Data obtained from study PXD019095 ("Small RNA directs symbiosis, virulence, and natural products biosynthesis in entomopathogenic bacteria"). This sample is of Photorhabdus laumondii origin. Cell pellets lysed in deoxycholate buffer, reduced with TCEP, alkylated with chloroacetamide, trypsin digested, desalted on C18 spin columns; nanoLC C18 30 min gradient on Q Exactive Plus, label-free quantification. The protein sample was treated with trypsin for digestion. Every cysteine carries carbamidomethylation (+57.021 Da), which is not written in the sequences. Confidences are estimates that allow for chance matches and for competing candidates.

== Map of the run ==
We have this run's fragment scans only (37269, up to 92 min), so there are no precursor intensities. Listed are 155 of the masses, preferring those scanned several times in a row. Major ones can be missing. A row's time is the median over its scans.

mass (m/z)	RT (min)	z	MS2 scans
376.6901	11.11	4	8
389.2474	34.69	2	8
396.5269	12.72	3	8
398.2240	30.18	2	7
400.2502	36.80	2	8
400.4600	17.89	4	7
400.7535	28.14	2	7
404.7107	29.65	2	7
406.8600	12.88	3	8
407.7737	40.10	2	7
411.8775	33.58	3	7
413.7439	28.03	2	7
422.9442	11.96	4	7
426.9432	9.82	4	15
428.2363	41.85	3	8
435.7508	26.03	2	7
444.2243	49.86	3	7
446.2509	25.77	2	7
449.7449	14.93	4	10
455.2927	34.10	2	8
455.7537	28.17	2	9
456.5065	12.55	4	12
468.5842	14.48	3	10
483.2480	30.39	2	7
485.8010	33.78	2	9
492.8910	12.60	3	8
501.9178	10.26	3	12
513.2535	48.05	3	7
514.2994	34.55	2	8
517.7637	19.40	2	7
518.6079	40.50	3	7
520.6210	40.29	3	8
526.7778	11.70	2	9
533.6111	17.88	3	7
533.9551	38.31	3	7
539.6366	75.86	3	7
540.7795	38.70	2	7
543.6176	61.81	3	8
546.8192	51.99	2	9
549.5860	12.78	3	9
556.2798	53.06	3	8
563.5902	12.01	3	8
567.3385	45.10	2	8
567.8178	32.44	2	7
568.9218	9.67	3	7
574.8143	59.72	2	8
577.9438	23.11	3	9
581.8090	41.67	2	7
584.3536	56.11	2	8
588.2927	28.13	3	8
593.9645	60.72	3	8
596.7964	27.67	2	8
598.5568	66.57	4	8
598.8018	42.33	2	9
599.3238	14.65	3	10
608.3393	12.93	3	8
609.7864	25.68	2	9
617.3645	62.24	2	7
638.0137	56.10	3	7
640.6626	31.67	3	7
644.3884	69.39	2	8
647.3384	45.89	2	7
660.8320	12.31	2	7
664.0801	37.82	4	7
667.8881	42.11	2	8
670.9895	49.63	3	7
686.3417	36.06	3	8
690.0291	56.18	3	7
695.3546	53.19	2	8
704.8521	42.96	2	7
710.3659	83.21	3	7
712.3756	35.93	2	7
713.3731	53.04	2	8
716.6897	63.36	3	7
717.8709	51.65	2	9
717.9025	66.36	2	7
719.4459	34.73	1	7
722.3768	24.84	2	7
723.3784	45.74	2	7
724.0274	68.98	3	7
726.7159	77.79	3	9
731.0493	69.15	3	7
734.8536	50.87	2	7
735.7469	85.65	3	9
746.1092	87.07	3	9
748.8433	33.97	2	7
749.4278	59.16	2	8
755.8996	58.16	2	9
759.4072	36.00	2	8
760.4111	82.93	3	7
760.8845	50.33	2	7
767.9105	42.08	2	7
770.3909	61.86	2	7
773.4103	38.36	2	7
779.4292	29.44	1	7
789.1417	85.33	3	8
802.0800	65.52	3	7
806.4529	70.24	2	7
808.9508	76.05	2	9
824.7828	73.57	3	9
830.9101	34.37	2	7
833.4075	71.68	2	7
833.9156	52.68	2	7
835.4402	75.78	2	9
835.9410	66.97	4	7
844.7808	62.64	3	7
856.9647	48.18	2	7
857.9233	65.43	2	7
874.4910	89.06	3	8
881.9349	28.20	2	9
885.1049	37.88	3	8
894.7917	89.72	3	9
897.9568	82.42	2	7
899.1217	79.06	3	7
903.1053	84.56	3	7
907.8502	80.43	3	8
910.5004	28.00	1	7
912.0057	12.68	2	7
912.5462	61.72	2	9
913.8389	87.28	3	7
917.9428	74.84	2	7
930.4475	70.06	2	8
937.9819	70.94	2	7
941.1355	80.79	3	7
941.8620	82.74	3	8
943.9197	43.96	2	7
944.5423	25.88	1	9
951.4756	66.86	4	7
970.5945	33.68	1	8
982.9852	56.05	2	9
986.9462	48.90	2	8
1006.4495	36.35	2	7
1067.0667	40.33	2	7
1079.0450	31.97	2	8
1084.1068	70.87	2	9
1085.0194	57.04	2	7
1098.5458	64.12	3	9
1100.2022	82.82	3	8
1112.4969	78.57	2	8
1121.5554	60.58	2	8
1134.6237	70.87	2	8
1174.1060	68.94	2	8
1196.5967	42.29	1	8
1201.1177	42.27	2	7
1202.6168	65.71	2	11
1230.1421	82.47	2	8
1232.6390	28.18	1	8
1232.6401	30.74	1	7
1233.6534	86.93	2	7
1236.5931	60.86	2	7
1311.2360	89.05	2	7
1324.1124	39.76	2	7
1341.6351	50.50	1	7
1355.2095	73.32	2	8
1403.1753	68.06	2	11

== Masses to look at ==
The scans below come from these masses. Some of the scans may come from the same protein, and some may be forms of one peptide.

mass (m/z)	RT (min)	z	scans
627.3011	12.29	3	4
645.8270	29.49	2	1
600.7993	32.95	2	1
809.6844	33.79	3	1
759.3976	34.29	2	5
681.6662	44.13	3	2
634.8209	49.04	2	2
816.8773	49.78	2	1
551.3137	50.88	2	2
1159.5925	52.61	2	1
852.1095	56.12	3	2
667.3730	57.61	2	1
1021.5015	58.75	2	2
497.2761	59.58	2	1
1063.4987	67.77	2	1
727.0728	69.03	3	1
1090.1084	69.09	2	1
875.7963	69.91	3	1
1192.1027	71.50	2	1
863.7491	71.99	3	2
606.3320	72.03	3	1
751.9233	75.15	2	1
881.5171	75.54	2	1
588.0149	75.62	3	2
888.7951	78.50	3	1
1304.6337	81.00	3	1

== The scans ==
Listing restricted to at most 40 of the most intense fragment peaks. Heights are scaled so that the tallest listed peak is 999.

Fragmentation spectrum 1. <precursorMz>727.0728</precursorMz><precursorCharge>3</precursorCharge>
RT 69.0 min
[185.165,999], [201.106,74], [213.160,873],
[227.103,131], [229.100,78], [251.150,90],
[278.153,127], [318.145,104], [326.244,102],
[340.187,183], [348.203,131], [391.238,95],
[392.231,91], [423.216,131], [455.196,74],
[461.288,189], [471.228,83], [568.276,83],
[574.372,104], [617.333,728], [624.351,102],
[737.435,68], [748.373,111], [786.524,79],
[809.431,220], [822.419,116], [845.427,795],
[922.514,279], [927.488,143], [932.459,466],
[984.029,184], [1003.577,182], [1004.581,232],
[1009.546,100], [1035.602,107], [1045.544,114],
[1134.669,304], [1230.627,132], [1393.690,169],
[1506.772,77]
ID: VILPIHLYGQISPMPEIMK, probability 0.99
Protein: Aminotransferase class V-fold PLP-dependent enzyme (GPY51_07080, A0A6L9JPI1)
Marked peaks:
278.153	y2
391.238	y3
617.333	y5
748.373	y6
845.427	y7
423.216	y7²⁺
932.459	y8
1045.544	y9
1230.627	y11
1393.690	y12
1506.772	y13
822.419	y14²⁺
927.488	y16²⁺
984.029	y17²⁺
213.160	b2
326.244	b3
786.524	b7
1134.669	b10
185.165	a2
201.106	internal-PM-CO
227.103	internal-PE
229.100	internal-PM
251.150	internal-IH
340.187	internal-PEI
348.203	internal-PIH
455.196	internal-PMPE
461.288	internal-LPIH
471.228	internal-MPEI
568.276	internal-PMPEI
624.351	internal-PIHLY

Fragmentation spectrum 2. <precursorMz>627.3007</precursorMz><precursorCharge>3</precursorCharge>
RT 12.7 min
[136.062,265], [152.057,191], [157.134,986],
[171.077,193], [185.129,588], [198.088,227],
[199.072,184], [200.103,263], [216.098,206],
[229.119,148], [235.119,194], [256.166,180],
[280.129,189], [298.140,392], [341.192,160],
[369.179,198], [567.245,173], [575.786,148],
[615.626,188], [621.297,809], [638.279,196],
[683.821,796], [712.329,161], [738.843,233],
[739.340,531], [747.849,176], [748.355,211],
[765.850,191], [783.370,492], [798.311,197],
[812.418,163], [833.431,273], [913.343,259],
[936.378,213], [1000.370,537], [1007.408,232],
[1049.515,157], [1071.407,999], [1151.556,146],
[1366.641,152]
ID: QSVAQSETSESKN(deam)KEQV, probability 0.75 / QSVAQSETSESKNKEQ(deam)V, probability 0.10
Protein: Sec-independent protein translocase protein TatA (tatA, Q7MZ84)
Marked peaks for the first candidate:
833.431	y7
1049.515	y9
575.786	y10²⁺
1366.641	y12
683.821	y12²⁺
747.849	y13²⁺
783.370	y14²⁺
216.098	b2
229.119	y2-NH3
738.843	y13-H2O²⁺
739.340	y13-NH3²⁺
198.088	b2-H2O
199.072	b2-NH3
298.140	b3-NH3
369.179	b4-NH3
712.329	b7-H2O
621.297	parent-H2O³⁺
200.103	internal-AQ
748.355	y13²⁺ 13C

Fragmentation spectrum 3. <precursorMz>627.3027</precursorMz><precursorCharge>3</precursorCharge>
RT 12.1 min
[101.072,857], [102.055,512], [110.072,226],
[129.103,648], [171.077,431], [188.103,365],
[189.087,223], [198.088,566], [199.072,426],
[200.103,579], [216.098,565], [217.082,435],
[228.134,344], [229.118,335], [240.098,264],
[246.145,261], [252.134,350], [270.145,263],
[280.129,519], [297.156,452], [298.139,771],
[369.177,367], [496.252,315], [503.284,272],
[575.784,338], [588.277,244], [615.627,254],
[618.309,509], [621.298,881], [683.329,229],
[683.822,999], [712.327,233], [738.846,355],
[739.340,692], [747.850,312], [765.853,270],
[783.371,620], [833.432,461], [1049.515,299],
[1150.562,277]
ID: QSVAQSETSESKN(deam)KEQV, probability 0.98
Protein: Sec-independent protein translocase protein TatA (tatA, Q7MZ84)
Marked peaks:
246.145	y2
503.284	y4
618.309	y5
833.432	y7
1049.515	y9
1150.562	y10
575.784	y10²⁺
683.822	y12²⁺
747.850	y13²⁺
783.371	y14²⁺
216.098	b2
228.134	y2-H2O
229.118	y2-NH3
738.846	y13-H2O²⁺
739.340	y13-NH3²⁺
198.088	b2-H2O
199.072	b2-NH3
297.156	b3-H2O
298.139	b3-NH3
369.177	b4-NH3
496.252	b5-H2O
712.327	b7-H2O
101.072	a1
188.103	a2
621.298	parent-H2O³⁺
171.077	internal-TS-H2O
189.087	internal-TS
200.103	internal-AQ
217.082	internal-SE
102.055	imm. E

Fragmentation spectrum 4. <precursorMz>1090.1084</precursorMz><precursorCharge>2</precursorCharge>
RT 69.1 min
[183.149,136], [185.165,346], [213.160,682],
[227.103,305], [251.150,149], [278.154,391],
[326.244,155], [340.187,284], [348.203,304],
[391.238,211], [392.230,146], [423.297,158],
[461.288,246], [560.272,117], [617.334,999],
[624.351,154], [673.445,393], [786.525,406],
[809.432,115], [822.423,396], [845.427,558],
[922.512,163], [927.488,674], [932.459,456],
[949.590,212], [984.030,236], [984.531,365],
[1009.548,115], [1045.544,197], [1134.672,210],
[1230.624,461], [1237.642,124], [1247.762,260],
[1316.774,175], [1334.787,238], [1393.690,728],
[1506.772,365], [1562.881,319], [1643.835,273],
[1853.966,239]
The same neutral mass as scan 1, in a different charge state and at about the same time. Shared peaks include that scan's y8, y9, y11, y12, y13, y14²⁺, y16²⁺ and y17²⁺.
ID: VILPIHLYGQISPMPEIMK, probability 0.99
Protein: Aminotransferase class V-fold PLP-dependent enzyme (GPY51_07080, A0A6L9JPI1)
Marked peaks:
278.154	y2
391.238	y3
617.334	y5
845.427	y7
932.459	y8
1045.544	y9
1230.624	y11
1393.690	y12
1506.772	y13
1643.835	y14
822.423	y14²⁺
1853.966	y16
927.488	y16²⁺
984.030	y17²⁺
213.160	b2
326.244	b3
423.297	b4
673.445	b6
786.525	b7
949.590	b8
1134.672	b10
1247.762	b11
1334.787	b12
1562.881	b14
1316.774	b12-H2O
185.165	a2
227.103	internal-PE
251.150	internal-IH
340.187	internal-PEI
348.203	internal-PIH
461.288	internal-LPIH
624.351	internal-PIHLY
984.531	y17²⁺ 13C

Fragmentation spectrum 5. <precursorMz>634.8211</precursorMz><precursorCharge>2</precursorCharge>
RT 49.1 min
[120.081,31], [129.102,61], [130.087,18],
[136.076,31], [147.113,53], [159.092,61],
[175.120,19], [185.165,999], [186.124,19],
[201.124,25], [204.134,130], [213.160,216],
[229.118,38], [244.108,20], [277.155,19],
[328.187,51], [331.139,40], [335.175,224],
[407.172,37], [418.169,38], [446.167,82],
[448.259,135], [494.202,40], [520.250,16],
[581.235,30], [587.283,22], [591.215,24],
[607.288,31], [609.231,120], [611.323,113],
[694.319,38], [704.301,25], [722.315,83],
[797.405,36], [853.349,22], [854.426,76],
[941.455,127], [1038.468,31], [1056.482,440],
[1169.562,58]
ID: VIDSGWYIMGK, probability 0.99
Protein: Aminotransferase class V-fold PLP-dependent enzyme (GPY51_07080, A0A6L9JPI1)
Marked peaks:
147.113	y1
204.134	y2
335.175	y3
448.259	y4
611.323	y5
797.405	y6
854.426	y7
941.455	y8
1056.482	y9
1169.562	y10
213.160	b2
328.187	b3
129.102	y1-H2O
130.087	y1-NH3
186.124	y2-H2O
1038.468	y9-H2O
185.165	a2
201.124	internal-ID-CO
229.118	internal-ID
244.108	internal-GW
277.155	internal-YI
331.139	internal-SGW
407.172	internal-GWY
446.167	internal-DSGW
494.202	internal-SGWY
520.250	internal-GWYI
136.076	imm. Y
159.092	imm. W

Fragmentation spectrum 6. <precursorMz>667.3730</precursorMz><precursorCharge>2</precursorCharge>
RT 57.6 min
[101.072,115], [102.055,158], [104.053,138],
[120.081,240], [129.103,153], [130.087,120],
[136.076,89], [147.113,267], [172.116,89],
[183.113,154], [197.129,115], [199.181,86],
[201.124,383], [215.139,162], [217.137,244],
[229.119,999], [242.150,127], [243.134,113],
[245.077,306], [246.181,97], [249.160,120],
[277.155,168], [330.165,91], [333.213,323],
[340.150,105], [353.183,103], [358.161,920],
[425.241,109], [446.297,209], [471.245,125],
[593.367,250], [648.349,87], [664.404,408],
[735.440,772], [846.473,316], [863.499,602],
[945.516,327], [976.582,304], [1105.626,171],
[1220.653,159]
ID: LDELQAAFLSVK, probability 0.99
Protein: Aminotransferase class V-fold PLP-dependent enzyme (GPY51_07080, A0A6L9JPI1)
Marked peaks:
147.113	y1
246.181	y2
333.213	y3
446.297	y4
593.367	y5
664.404	y6
735.440	y7
863.499	y8
976.582	y9
1105.626	y10
1220.653	y11
229.119	b2
358.161	b3
471.245	b4
129.103	y1-H2O
130.087	y1-NH3
846.473	y8-NH3
340.150	b3-H2O
201.124	a2
330.165	a3
215.139	internal-EL-CO
242.150	internal-LQ
243.134	internal-EL
245.077	internal-DE
101.072	imm. Q
102.055	imm. E
120.081	imm. F

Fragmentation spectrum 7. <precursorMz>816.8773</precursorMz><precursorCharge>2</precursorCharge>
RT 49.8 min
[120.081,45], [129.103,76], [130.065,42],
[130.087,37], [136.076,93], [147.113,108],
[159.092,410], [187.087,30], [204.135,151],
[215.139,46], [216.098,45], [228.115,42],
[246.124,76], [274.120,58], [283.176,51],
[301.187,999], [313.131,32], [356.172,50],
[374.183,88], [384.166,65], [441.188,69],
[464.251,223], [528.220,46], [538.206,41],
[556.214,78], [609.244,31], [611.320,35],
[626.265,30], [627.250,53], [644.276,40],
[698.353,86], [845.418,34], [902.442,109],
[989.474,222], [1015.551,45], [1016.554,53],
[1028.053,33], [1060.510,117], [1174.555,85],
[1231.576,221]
ID: AGSWGNASGFSFYPGK, probability 0.99
Protein: Aminotransferase class V-fold PLP-dependent enzyme (GPY51_07080, A0A6L9JPI1)
Marked peaks:
147.113	y1
204.135	y2
301.187	y3
464.251	y4
611.320	y5
698.353	y6
845.418	y7
902.442	y8
989.474	y9
1060.510	y10
1174.555	y11
1231.576	y12
216.098	b3
644.276	b7
129.103	y1-H2O
130.087	y1-NH3
283.176	y3-H2O
384.166	b4-H2O
441.188	b5-H2O
556.214	b6-NH3
626.265	b7-H2O
627.250	b7-NH3
246.124	internal-SW-CO
274.120	internal-SW
120.081	imm. F
136.076	imm. Y
159.092	imm. W

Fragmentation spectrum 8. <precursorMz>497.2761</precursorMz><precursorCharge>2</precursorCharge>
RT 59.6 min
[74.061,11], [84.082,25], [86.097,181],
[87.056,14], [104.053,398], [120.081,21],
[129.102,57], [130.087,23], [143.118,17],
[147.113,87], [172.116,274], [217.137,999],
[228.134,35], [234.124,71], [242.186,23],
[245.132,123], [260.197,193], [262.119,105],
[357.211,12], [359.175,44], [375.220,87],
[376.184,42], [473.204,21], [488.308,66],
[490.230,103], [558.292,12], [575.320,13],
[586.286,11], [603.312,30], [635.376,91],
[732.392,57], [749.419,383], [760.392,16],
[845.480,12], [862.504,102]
ID: MINFLDLK, probability 0.99
Protein: Aminotransferase class V-fold PLP-dependent enzyme (GPY51_07080, A0A6L9JPI1)
Marked peaks:
147.113	y1
260.197	y2
375.220	y3
488.308	y4
635.376	y5
749.419	y6
862.504	y7
245.132	b2
359.175	b3
129.102	y1-H2O
130.087	y1-NH3
242.186	y2-H2O
357.211	y3-H2O
732.392	y6-NH3
845.480	y7-NH3
217.137	a2
228.134	internal-IN
234.124	internal-NF-CO
262.119	internal-NF
376.184	internal-FLD
490.230	internal-NFLD
84.082	imm. K-NH3
86.097	imm. L/I
87.056	imm. N
104.053	imm. M
120.081	imm. F

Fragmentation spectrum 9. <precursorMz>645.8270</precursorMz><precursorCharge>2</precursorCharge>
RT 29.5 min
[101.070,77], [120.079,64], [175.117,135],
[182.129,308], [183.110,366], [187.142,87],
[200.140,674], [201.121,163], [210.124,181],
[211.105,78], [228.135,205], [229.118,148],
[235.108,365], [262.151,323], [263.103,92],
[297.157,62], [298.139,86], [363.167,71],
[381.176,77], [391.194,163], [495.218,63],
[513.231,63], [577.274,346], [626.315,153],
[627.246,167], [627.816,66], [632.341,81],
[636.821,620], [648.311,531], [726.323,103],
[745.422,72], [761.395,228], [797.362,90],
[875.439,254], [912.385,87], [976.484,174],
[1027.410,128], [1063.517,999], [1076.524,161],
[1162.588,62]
ID: QVSTNLAWESR, probability 0.99
Protein: Agmatinase (speB, Q7N122)
Marked peaks:
175.117	y1
262.151	y2
391.194	y3
577.274	y4
648.311	y5
761.395	y6
875.439	y7
976.484	y8
1063.517	y9
1162.588	y10
228.135	b2
210.124	b2-H2O
211.105	b2-NH3
297.157	b3-H2O
298.139	b3-NH3
513.231	b5-NH3
626.315	b6-NH3
101.070	a1
200.140	a2
636.821	parent-H2O²⁺

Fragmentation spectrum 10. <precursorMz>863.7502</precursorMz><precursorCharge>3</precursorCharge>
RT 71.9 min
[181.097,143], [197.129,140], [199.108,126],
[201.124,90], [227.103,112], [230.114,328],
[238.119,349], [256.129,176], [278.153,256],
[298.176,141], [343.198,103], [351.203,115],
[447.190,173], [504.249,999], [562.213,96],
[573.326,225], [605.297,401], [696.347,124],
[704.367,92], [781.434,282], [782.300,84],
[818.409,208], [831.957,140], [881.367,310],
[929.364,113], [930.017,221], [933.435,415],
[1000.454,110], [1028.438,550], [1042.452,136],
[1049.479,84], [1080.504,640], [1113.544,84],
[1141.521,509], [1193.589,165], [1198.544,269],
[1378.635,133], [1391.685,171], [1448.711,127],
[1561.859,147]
ID: none found

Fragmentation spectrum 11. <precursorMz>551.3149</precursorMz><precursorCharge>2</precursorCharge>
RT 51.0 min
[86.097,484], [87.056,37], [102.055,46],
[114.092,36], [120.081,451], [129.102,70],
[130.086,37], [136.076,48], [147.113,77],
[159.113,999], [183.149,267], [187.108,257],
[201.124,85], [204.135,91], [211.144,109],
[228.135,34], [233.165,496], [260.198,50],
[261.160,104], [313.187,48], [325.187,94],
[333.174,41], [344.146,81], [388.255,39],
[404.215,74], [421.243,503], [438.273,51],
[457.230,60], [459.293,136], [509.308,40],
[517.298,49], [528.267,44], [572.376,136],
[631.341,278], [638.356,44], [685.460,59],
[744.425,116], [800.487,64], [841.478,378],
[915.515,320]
ID: SVDDLLAQIK, probability 0.90
Protein: Agmatinase (speB, Q7N122)
Marked peaks:
147.113	y1
260.198	y2
388.255	y3
459.293	y4
572.376	y5
685.460	y6
800.487	y7
915.515	y8
187.108	b2
129.102	y1-H2O
130.086	y1-NH3
159.113	a2
313.187	internal-LAQ
344.146	internal-DDL
457.230	internal-DDLL
86.097	imm. L/I
Likely interfering peptide: LFPINLAEGK, 2+, precursor 551.32. Ions: y2 204.135, b2 261.160, y3 333.174, y4 404.215, y5 517.298, y6 631.341, y7 744.425, y8 841.478

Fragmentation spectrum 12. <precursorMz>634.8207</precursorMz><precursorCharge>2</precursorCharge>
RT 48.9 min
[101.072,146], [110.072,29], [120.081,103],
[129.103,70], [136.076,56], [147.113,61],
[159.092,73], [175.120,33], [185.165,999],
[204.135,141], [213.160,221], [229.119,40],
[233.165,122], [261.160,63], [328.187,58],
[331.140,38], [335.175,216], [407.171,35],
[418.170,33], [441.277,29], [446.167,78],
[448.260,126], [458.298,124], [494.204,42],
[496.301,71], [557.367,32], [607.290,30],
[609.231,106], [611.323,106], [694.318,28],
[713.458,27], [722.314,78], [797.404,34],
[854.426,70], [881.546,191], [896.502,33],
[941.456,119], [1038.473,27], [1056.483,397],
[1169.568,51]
Same precursor as scan 5 and at about the same time. The peaks in common include scan 5's y3, y4, y5, y6, y7, y8, y9 and y10.
ID: VIDSGWYIMGK, probability 0.99
Protein: Aminotransferase class V-fold PLP-dependent enzyme (GPY51_07080, A0A6L9JPI1)
Marked peaks:
147.113	y1
204.135	y2
335.175	y3
448.260	y4
611.323	y5
797.404	y6
854.426	y7
941.456	y8
1056.483	y9
1169.568	y10
213.160	b2
328.187	b3
129.103	y1-H2O
1038.473	y9-H2O
185.165	a2
229.119	internal-ID
331.140	internal-SGW
407.171	internal-GWY
446.167	internal-DSGW
494.204	internal-SGWY
136.076	imm. Y
159.092	imm. W

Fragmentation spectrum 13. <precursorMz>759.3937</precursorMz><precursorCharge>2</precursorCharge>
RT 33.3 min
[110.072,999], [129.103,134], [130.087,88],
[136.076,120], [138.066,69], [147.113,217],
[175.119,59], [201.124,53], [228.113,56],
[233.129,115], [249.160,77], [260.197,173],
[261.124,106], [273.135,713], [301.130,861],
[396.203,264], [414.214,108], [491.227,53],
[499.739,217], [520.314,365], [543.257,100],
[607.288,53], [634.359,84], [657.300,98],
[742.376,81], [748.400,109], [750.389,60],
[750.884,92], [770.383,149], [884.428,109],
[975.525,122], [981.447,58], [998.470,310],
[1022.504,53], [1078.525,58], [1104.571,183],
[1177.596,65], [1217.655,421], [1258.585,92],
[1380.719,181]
ID: HYLENINNPYIK, probability 0.99
Protein: Aminotransferase class V-fold PLP-dependent enzyme (GPY51_07080, A0A6L9JPI1)
Marked peaks:
147.113	y1
260.197	y2
520.314	y4
634.359	y5
748.400	y6
975.525	y8
1104.571	y9
1217.655	y10
1380.719	y11
301.130	b2
414.214	b3
543.257	b4
657.300	b5
770.383	b6
884.428	b7
998.470	b8
499.739	b8²⁺
1258.585	b10
129.103	y1-H2O
130.087	y1-NH3
396.203	b3-H2O
981.447	b8-NH3
491.227	b8-NH3²⁺
273.135	a2
750.389	parent-H2O²⁺
750.884	parent-NH3²⁺
233.129	internal-PY-CO
261.124	internal-PY
110.072	imm. H
136.076	imm. Y

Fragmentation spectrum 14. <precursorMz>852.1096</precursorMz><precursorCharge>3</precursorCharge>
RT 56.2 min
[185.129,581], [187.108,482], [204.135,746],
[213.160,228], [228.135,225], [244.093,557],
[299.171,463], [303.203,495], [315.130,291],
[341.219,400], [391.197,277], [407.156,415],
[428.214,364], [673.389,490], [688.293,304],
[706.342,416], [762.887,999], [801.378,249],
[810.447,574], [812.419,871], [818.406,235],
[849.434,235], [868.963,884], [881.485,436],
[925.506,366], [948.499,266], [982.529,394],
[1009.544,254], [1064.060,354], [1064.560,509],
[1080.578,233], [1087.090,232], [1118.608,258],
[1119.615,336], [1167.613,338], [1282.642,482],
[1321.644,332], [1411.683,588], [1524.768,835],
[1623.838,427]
ID: IANEYNLLVLEDSAQAHGAEIVGK, probability 0.99
Protein: Aminotransferase class V-fold PLP-dependent enzyme (GPY51_07080, A0A6L9JPI1)
Marked peaks:
204.135	y2
303.203	y3
673.389	y7
810.447	y8
881.485	y9
1009.544	y10
1080.578	y11
1167.613	y12
1282.642	y13
1411.683	y14
706.342	y14²⁺
1524.768	y15
762.887	y15²⁺
1623.838	y16
812.419	y16²⁺
868.963	y17²⁺
925.506	y18²⁺
982.529	y19²⁺
1064.060	y20²⁺
185.129	b2
299.171	b3
428.214	b4
818.406	b7
187.108	y2-NH3
688.293	b6-NH3
801.378	b7-NH3
213.160	internal-LV
228.135	internal-NL
244.093	internal-NE
315.130	internal-ANE
341.219	internal-NLL
391.197	internal-YNL
407.156	internal-NEY
1064.560	y20²⁺ 13C

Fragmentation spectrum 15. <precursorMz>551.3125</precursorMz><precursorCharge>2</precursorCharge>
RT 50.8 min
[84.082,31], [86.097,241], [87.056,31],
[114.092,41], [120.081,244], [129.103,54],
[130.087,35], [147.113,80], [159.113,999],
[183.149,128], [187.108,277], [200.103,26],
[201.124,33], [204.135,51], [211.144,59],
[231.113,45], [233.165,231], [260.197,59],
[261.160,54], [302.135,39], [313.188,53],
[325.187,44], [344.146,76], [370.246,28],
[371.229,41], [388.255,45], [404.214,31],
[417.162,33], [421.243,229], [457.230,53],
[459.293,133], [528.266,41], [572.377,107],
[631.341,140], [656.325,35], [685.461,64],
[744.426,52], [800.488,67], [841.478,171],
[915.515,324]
The same precursor as scan 11 and at about the same time. The peaks in common include that scan's y1, y2, y3, y4, y5, y6, y7 and y8.
ID: SVDDLLAQIK, probability 0.99
Protein: Agmatinase (speB, Q7N122)
Marked peaks:
147.113	y1
260.197	y2
388.255	y3
459.293	y4
572.377	y5
685.461	y6
800.488	y7
915.515	y8
187.108	b2
302.135	b3
417.162	b4
129.103	y1-H2O
130.087	y1-NH3
370.246	y3-H2O
371.229	y3-NH3
159.113	a2
200.103	internal-AQ
313.188	internal-LAQ
344.146	internal-DDL
457.230	internal-DDLL
84.082	imm. K-NH3
86.097	imm. L/I

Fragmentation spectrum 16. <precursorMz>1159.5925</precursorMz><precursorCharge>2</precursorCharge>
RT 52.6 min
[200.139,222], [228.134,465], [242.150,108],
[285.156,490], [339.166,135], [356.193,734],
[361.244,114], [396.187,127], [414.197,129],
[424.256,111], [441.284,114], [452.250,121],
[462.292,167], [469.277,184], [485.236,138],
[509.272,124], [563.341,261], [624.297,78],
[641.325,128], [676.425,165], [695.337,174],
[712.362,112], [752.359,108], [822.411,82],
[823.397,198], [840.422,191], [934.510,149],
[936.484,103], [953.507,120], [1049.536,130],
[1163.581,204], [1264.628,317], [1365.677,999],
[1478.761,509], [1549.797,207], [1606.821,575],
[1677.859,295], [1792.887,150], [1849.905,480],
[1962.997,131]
ID: NLGALGDAGAITTNDEELTTTIK, probability 0.99
Protein: Aminotransferase class V-fold PLP-dependent enzyme (GPY51_07080, A0A6L9JPI1)
Marked peaks:
361.244	y3
462.292	y4
563.341	y5
676.425	y6
934.510	y8
1049.536	y9
1163.581	y10
1264.628	y11
1365.677	y12
1478.761	y13
1549.797	y14
1606.821	y15
1677.859	y16
1792.887	y17
1849.905	y18
1962.997	y19
228.134	b2
285.156	b3
356.193	b4
469.277	b5
641.325	b7
712.362	b8
840.422	b10
953.507	b11
339.166	b4-NH3
452.250	b5-NH3
509.272	b6-NH3
624.297	b7-NH3
695.337	b8-NH3
752.359	b9-NH3
822.411	b10-H2O
823.397	b10-NH3
936.484	b11-NH3
200.139	a2
441.284	a5
242.150	internal-LGA

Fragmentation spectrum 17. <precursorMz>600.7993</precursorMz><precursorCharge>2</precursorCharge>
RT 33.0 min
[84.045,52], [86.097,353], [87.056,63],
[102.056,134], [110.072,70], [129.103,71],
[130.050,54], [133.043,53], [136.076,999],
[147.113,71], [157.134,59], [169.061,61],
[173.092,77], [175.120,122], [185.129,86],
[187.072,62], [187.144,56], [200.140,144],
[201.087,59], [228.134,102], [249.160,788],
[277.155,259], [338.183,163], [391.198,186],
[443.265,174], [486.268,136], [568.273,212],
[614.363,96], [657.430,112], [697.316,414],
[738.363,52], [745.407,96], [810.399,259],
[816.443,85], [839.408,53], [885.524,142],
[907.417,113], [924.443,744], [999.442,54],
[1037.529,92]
ID: YLNIETEYR, probability 0.99
Protein: Aminotransferase class V-fold PLP-dependent enzyme (GPY51_07080, A0A6L9JPI1)
Marked peaks:
175.120	y1
338.183	y2
568.273	y4
697.316	y5
810.399	y6
924.443	y7
1037.529	y8
277.155	b2
391.198	b3
907.417	y7-NH3
486.268	b4-H2O
249.160	a2
200.140	internal-LN-CO
228.134	internal-LN
84.045	imm. E-H2O
86.097	imm. L/I
87.056	imm. N
102.056	imm. E
136.076	imm. Y

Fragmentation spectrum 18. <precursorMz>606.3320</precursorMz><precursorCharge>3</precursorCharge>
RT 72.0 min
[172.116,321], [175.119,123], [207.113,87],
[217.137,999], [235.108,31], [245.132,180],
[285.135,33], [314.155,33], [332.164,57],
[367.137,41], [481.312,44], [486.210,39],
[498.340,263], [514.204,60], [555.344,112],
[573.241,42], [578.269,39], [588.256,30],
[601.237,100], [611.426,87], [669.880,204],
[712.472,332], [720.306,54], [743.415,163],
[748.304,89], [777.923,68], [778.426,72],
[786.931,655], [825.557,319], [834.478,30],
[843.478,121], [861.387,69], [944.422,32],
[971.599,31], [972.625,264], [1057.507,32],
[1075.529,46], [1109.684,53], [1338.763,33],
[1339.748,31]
ID: MLSFGGDHFITLPLLR, probability 0.99
Protein: Agmatinase (speB, Q7N122)
Marked peaks:
175.119	y1
498.340	y4
611.426	y5
712.472	y6
825.557	y7
972.625	y8
1109.684	y9
555.344	y9²⁺
1338.763	y12
669.880	y12²⁺
743.415	y13²⁺
786.931	y14²⁺
843.478	y15²⁺
245.132	b2
332.164	b3
481.312	y4-NH3
777.923	y14-H2O²⁺
314.155	b3-H2O
217.137	a2
207.113	internal-SF-CO
235.108	internal-SF
285.135	internal-HF
367.137	internal-GGDH
778.426	y14-H2O²⁺ 13C
1339.748	y12 13C

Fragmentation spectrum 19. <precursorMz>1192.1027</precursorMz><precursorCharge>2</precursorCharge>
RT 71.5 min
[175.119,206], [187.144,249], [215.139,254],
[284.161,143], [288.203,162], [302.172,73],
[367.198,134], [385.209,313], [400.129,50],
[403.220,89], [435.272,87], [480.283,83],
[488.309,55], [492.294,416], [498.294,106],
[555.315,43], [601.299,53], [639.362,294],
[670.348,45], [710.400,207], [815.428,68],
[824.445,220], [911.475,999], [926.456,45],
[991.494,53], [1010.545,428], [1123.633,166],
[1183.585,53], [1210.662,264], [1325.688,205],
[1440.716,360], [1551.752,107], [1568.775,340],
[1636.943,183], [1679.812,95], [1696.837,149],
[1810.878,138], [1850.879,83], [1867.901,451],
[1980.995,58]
ID: TISTLGNQQDDSLVSNAFGFLR, probability 0.99
Protein: Agmatinase (speB, Q7N122)
Marked peaks:
175.119	y1
288.203	y2
435.272	y3
492.294	y4
639.362	y5
710.400	y6
824.445	y7
911.475	y8
1010.545	y9
1123.633	y10
1210.662	y11
1325.688	y12
1440.716	y13
1568.775	y14
1696.837	y15
1810.878	y16
1867.901	y17
1980.995	y18
215.139	b2
302.172	b3
403.220	b4
815.428	b8
1551.752	y14-NH3
1679.812	y15-NH3
1850.879	y17-NH3
284.161	b3-H2O
385.209	b4-H2O
498.294	b5-H2O
555.315	b6-H2O
670.348	b7-NH3
926.456	b9-NH3
187.144	a2
1183.585	parent-NH3²⁺

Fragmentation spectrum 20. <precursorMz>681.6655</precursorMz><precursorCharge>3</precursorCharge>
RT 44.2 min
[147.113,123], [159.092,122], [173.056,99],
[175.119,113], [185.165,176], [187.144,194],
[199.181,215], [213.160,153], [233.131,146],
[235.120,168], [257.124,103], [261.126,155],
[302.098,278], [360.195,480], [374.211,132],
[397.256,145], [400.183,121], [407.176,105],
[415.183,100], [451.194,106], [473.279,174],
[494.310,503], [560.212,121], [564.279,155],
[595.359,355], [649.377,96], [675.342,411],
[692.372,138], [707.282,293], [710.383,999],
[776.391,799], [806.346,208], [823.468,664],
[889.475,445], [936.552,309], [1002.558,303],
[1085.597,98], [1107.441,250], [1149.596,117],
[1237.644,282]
ID: none found
Seems to contain ions of: VGDQCFVNGELIDTPHIK, 3+, precursor 681.34. Ions: y1 147.113, y3 397.256, b4 400.183, y4 494.310, b5 560.212, y5 595.359, b6 707.282, y6 710.383, b7 806.346, y7 823.468, y8 936.552

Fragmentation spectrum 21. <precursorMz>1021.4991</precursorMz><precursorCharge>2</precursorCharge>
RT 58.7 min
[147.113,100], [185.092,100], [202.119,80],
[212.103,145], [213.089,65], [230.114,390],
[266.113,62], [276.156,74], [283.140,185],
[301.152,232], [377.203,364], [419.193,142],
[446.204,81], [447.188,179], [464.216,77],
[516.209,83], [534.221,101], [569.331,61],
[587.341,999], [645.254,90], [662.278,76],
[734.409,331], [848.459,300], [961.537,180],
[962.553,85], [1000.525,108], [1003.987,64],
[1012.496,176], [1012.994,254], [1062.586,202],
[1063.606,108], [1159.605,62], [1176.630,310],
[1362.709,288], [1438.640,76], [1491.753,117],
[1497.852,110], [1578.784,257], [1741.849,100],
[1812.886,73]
ID: QTAYSEWNTLNFPITEK, probability 0.99
Protein: Aminotransferase class V-fold PLP-dependent enzyme (GPY51_07080, A0A6L9JPI1)
Marked peaks:
147.113	y1
276.156	y2
377.203	y3
587.341	y5
734.409	y6
848.459	y7
961.537	y8
1062.586	y9
1176.630	y10
1362.709	y11
1491.753	y12
1578.784	y13
1741.849	y14
1812.886	y15
230.114	b2
301.152	b3
464.216	b4
569.331	y5-H2O
1159.605	y10-NH3
212.103	b2-H2O
213.089	b2-NH3
283.140	b3-H2O
446.204	b4-H2O
447.188	b4-NH3
534.221	b5-NH3
662.278	b6-H2O
1438.640	b12-NH3
202.119	a2
1012.496	parent-H2O²⁺
1012.994	parent-NH3²⁺
962.553	y8 13C
1063.606	y9 13C

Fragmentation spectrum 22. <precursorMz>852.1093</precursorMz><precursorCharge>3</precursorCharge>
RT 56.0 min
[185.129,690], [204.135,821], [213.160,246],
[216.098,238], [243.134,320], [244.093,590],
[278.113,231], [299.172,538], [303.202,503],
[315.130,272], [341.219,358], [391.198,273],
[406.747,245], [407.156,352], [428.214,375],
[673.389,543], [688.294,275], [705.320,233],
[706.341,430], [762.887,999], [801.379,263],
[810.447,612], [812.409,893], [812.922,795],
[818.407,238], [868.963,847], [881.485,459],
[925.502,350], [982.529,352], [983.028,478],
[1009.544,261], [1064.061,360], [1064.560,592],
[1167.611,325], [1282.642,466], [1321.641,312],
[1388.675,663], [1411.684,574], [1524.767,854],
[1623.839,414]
The same precursor as scan 14 and at about the same time. The peaks in common include scan 14's y14²⁺, y15, y15²⁺, y16, y17²⁺, y18²⁺, y19²⁺ and y20²⁺.
ID: IANEYNLLVLEDSAQAHGAEIVGK, probability 0.99
Protein: Aminotransferase class V-fold PLP-dependent enzyme (GPY51_07080, A0A6L9JPI1)
Marked peaks:
204.135	y2
303.202	y3
673.389	y7
810.447	y8
881.485	y9
1009.544	y10
1167.611	y12
1282.642	y13
1411.684	y14
706.341	y14²⁺
1524.767	y15
762.887	y15²⁺
1623.839	y16
868.963	y17²⁺
925.502	y18²⁺
982.529	y19²⁺
1064.061	y20²⁺
185.129	b2
299.172	b3
428.214	b4
705.320	b6
818.407	b7
688.294	b6-NH3
801.379	b7-NH3
213.160	internal-LV
216.098	internal-NE-CO
243.134	internal-LE
244.093	internal-NE
278.113	internal-YN
315.130	internal-ANE
341.219	internal-NLL
391.198	internal-YNL
407.156	internal-NEY
983.028	y19²⁺ 13C
1064.560	y20²⁺ 13C

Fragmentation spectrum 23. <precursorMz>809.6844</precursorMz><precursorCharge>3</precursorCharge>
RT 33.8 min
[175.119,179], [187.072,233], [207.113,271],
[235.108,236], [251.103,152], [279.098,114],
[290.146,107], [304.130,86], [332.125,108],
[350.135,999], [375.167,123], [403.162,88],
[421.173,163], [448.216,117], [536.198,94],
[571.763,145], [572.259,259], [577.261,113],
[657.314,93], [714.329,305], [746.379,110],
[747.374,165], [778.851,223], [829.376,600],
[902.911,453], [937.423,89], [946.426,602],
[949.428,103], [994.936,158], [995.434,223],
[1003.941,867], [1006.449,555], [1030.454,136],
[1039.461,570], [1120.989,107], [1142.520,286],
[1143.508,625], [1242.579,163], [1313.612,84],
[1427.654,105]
ID: unidentified

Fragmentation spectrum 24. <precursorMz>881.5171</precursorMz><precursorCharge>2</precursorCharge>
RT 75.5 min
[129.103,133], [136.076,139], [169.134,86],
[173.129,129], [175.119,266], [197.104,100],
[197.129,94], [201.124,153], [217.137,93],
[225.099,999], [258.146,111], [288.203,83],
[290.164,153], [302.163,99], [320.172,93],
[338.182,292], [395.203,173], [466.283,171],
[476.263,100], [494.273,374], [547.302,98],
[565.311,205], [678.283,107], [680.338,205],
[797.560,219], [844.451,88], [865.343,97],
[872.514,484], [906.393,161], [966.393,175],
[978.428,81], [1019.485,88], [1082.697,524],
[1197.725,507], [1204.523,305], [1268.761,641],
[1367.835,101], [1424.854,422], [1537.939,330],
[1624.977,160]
ID: HSIGVAN(deam)GLDALILVLR, probability 0.99
Protein: Aminotransferase class V-fold PLP-dependent enzyme (GPY51_07080, A0A6L9JPI1)
Marked peaks:
175.119	y1
288.203	y2
797.560	y7
1082.697	y10
1197.725	y11
1268.761	y12
1367.835	y13
1424.854	y14
1537.939	y15
1624.977	y16
225.099	b2
338.182	b3
395.203	b4
494.273	b5
565.311	b6
680.338	b7
320.172	b3-H2O
476.263	b5-H2O
547.302	b6-H2O
1019.485	b11-NH3
197.104	a2
466.283	a5
872.514	parent-H2O²⁺
173.129	internal-SI-CO
201.124	internal-SI
258.146	internal-SIG

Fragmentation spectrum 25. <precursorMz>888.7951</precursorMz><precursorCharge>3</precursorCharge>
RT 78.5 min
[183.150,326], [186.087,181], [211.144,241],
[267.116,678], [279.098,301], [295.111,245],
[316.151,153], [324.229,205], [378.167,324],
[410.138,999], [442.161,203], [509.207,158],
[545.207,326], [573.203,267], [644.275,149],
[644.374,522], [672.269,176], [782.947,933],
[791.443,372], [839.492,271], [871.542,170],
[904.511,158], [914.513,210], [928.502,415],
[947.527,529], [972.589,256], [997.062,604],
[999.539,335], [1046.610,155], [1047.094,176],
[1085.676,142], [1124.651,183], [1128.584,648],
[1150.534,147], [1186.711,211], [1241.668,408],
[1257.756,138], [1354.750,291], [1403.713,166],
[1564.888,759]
ID: MYDYVVSELPILIEAHFPVTTAR, probability 0.99
Protein: S-formylglutathione hydrolase (fghA, A0A6L9JRZ4)
Marked peaks:
644.374	y6
791.443	y7
928.502	y8
999.539	y9
1128.584	y10
1241.668	y11
1354.750	y12
1564.888	y14
782.947	y14²⁺
839.492	y15²⁺
947.527	y17²⁺
997.062	y18²⁺
295.111	b2
410.138	b3
573.203	b4
672.269	b5
267.116	a2
545.207	a4
644.275	a5
183.150	internal-LP-CO
211.144	internal-LP
279.098	internal-YD
316.151	internal-VSE
324.229	internal-LPI
378.167	internal-DYV
442.161	internal-YDY

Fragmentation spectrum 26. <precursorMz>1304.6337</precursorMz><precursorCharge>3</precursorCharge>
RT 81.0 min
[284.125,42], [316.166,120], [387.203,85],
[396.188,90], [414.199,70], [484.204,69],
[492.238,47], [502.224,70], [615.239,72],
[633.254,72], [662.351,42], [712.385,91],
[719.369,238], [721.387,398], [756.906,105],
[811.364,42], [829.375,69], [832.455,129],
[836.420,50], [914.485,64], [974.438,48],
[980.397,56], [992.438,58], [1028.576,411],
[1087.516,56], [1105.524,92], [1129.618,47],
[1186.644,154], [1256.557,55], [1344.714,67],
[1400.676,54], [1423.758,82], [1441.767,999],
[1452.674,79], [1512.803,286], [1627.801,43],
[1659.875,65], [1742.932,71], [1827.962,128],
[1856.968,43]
ID: ETVGDMPVYLTFDIDCLDPAFAPGTGTPVIGGLTTDR, probability 0.90
Protein: Agmatinase (speB, Q7N122)
Marked peaks:
492.238	y4
662.351	y6
719.369	y7
832.455	y8
1028.576	y10
1129.618	y11
1186.644	y12
1344.714	y14
1441.767	y15
721.387	y15²⁺
1512.803	y16
756.906	y16²⁺
1659.875	y17
1827.962	y19
914.485	y19²⁺
633.254	b6
829.375	b8
992.438	b9
1105.524	b10
1423.758	y15-H2O
712.385	y15-H2O²⁺
484.204	b5-H2O
615.239	b6-H2O
811.364	b8-H2O
974.438	b9-H2O
1087.516	b10-H2O
284.125	internal-DPA
316.166	internal-PAF
387.203	internal-PAFA
414.199	internal-PGTGT

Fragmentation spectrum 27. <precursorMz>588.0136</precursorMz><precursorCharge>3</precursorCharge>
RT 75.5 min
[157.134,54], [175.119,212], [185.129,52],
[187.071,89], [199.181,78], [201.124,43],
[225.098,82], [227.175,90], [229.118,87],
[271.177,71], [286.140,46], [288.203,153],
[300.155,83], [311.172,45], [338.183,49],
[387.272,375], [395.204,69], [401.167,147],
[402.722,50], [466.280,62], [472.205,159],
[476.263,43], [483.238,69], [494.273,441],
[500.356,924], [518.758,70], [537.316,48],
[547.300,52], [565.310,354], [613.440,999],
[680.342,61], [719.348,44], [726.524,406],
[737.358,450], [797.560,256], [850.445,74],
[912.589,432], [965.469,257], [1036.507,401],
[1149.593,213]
The same neutral mass as scan 24, in a different charge state and at about the same time. Recurring here: scan 24's b3, b4, b5, b6, b7, y1, y2 and y7.
ID: HSIGVAN(deam)GLDALILVLR, probability 0.98
Protein: Aminotransferase class V-fold PLP-dependent enzyme (GPY51_07080, A0A6L9JPI1)
Marked peaks:
175.119	y1
288.203	y2
387.272	y3
500.356	y4
613.440	y5
726.524	y6
797.560	y7
912.589	y8
225.098	b2
338.183	b3
395.204	b4
494.273	b5
565.310	b6
680.342	b7
737.358	b8
850.445	b9
965.469	b10
483.238	b10²⁺
1036.507	b11
518.758	b11²⁺
1149.593	b12
271.177	y2-NH3
476.263	b5-H2O
547.300	b6-H2O
719.348	b8-H2O
466.280	a5
537.316	a6
157.134	internal-AL-CO
185.129	internal-AL
187.071	internal-AN(deam)
199.181	internal-LI-CO
201.124	internal-SI
227.175	internal-LI
229.118	internal-LD
286.140	internal-VAN(deam)
300.155	internal-LDA
401.167	internal-N(deam)GLD

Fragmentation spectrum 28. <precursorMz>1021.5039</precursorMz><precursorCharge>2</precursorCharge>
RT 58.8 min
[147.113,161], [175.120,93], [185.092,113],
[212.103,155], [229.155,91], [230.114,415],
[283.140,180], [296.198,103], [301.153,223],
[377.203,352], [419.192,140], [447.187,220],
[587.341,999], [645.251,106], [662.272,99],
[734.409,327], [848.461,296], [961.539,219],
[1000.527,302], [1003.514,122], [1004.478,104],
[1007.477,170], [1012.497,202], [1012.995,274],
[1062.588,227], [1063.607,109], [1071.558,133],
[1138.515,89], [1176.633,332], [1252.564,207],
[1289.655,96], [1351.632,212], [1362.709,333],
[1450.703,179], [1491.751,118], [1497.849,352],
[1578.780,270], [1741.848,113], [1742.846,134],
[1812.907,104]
Same precursor as scan 21 and at about the same time. The peaks in common include scan 21's y7, y8, y9, y10, y11, y12, y13 and y14.
ID: QTAYSEWNTLNFPITEK, probability 0.90
Protein: Aminotransferase class V-fold PLP-dependent enzyme (GPY51_07080, A0A6L9JPI1)
Marked peaks:
147.113	y1
377.203	y3
587.341	y5
734.409	y6
848.461	y7
961.539	y8
1062.588	y9
1176.633	y10
1362.709	y11
1491.751	y12
1578.780	y13
1741.848	y14
230.114	b2
301.153	b3
212.103	b2-H2O
283.140	b3-H2O
447.187	b4-NH3
662.272	b6-H2O
1012.497	parent-H2O²⁺
1012.995	parent-NH3²⁺
1063.607	y9 13C
1742.846	y14 13C

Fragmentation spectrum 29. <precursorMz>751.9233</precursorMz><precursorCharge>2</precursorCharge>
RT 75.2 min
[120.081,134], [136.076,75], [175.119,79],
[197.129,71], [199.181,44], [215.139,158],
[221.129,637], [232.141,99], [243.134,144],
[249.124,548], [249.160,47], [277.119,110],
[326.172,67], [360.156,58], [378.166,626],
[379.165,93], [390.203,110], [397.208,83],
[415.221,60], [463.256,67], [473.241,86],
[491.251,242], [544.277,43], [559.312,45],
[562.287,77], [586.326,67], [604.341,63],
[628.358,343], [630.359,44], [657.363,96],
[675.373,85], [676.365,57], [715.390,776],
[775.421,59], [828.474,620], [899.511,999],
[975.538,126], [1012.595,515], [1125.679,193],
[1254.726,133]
ID: TFELLAISPWIGR, probability 0.99
Protein: Toxin (GPY51_14720, A0A6L9JQQ2)
Marked peaks:
175.119	y1
232.141	y2
628.358	y5
715.390	y6
828.474	y7
899.511	y8
1012.595	y9
1125.679	y10
1254.726	y11
249.124	b2
378.166	b3
491.251	b4
604.341	b5
675.373	b6
360.156	b3-H2O
473.241	b4-H2O
586.326	b5-H2O
657.363	b6-H2O
221.129	a2
463.256	a4
215.139	internal-EL-CO
243.134	internal-EL
277.119	internal-FE
390.203	internal-FEL
120.081	imm. F
379.165	b3 13C
676.365	b6 13C

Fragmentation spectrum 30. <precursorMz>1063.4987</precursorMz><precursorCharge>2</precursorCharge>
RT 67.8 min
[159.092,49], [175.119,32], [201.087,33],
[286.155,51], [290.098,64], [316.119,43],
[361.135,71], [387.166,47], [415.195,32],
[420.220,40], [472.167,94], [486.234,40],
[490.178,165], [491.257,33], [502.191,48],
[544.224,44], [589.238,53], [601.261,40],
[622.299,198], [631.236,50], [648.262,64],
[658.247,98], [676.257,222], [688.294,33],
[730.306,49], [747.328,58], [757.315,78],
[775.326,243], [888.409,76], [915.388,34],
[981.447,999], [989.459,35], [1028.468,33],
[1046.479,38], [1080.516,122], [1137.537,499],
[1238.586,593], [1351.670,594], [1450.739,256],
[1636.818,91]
ID: SSDAEWVITGVPFDMATSGR, probability 0.99
Protein: Agmatinase (speB, Q7N122)
Marked peaks:
175.119	y1
420.220	y4
491.257	y5
622.299	y6
981.447	y9
1080.516	y10
1137.537	y11
1238.586	y12
1351.670	y13
1450.739	y14
1636.818	y15
290.098	b3
361.135	b4
490.178	b5
676.257	b6
775.326	b7
888.409	b8
989.459	b9
1046.479	b10
472.167	b5-H2O
658.247	b6-H2O
757.315	b7-H2O
1028.468	b10-H2O
648.262	a6
747.328	a7
201.087	internal-AE
286.155	internal-WV
316.119	internal-DAE
387.166	internal-AEW
415.195	internal-EWV
486.234	internal-AEWV
502.191	internal-DAEW
159.092	imm. W

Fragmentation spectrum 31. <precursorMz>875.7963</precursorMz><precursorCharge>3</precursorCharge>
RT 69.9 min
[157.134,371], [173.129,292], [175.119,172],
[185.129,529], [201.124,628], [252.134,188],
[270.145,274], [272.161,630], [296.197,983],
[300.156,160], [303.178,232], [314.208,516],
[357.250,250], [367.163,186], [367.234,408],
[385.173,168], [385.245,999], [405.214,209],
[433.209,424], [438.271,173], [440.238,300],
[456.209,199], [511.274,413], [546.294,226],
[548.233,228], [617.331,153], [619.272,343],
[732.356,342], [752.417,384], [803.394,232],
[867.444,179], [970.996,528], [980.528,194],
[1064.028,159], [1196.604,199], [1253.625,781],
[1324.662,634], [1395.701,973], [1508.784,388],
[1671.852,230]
ID: unknown

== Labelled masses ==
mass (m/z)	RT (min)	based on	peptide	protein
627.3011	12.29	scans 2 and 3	QSVAQSETSESKN(deam)KEQV	tatA
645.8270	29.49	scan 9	QVSTNLAWESR	speB
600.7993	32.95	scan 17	YLNIETEYR	Aminotransferase class V-fold PLP-dependent enzyme (A0A6L9JPI1)
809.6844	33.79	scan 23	unlabelled	-
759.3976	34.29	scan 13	HYLENINNPYIK	Aminotransferase class V-fold PLP-dependent enzyme (A0A6L9JPI1)
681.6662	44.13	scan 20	unlabelled	-
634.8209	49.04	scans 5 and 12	VIDSGWYIMGK	Aminotransferase class V-fold PLP-dependent enzyme (A0A6L9JPI1)
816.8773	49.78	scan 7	AGSWGNASGFSFYPGK	Aminotransferase class V-fold PLP-dependent enzyme (A0A6L9JPI1)
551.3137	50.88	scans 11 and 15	SVDDLLAQIK	speB
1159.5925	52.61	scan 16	NLGALGDAGAITTNDEELTTTIK	Aminotransferase class V-fold PLP-dependent enzyme (A0A6L9JPI1)
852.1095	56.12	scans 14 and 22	IANEYNLLVLEDSAQAHGAEIVGK	Aminotransferase class V-fold PLP-dependent enzyme (A0A6L9JPI1)
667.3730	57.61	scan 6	LDELQAAFLSVK	Aminotransferase class V-fold PLP-dependent enzyme (A0A6L9JPI1)
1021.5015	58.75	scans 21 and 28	QTAYSEWNTLNFPITEK	Aminotransferase class V-fold PLP-dependent enzyme (A0A6L9JPI1)
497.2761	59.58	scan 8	MINFLDLK	Aminotransferase class V-fold PLP-dependent enzyme (A0A6L9JPI1)
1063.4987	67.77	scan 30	SSDAEWVITGVPFDMATSGR	speB
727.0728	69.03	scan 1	VILPIHLYGQISPMPEIMK	Aminotransferase class V-fold PLP-dependent enzyme (A0A6L9JPI1)
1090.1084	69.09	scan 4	VILPIHLYGQISPMPEIMK	Aminotransferase class V-fold PLP-dependent enzyme (A0A6L9JPI1)
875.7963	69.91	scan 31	unlabelled	-
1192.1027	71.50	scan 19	TISTLGNQQDDSLVSNAFGFLR	speB
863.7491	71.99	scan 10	unlabelled	-
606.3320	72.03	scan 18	MLSFGGDHFITLPLLR	speB
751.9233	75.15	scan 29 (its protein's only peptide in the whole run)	TFELLAISPWIGR	Toxin (A0A6L9JQQ2) (rests on one peptide)
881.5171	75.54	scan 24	HSIGVAN(deam)GLDALILVLR	Aminotransferase class V-fold PLP-dependent enzyme (A0A6L9JPI1)
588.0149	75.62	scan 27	HSIGVAN(deam)GLDALILVLR	Aminotransferase class V-fold PLP-dependent enzyme (A0A6L9JPI1)
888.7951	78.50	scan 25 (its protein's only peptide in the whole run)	MYDYVVSELPILIEAHFPVTTAR	fghA (rests on one peptide)
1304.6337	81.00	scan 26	ETVGDMPVYLTFDIDCLDPAFAPGTGTPVIGGLTTDR	speB

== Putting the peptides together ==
- Scans 1, 4, 5, 6, 7, 8, 12, 13, 14, 16, 17, 21, 22, 24, 27 and 28: 11 peptides of Aminotransferase class V-fold PLP-dependent enzyme (GPY51_07080, A0A6L9JPI1). These scans cover residues 1-8, 25-35, 52-68, 130-172, 174-212, 234-245, 248-256, 262-273 and 325-341 of its 372 residues.
- Scans 9, 11, 15, 18, 19, 26 and 30: 6 peptides of Agmatinase (speB, Q7N122). These scans cover residues 2-23, 32-51, 63-73, 121-136 and 210-256 of its 307 residues.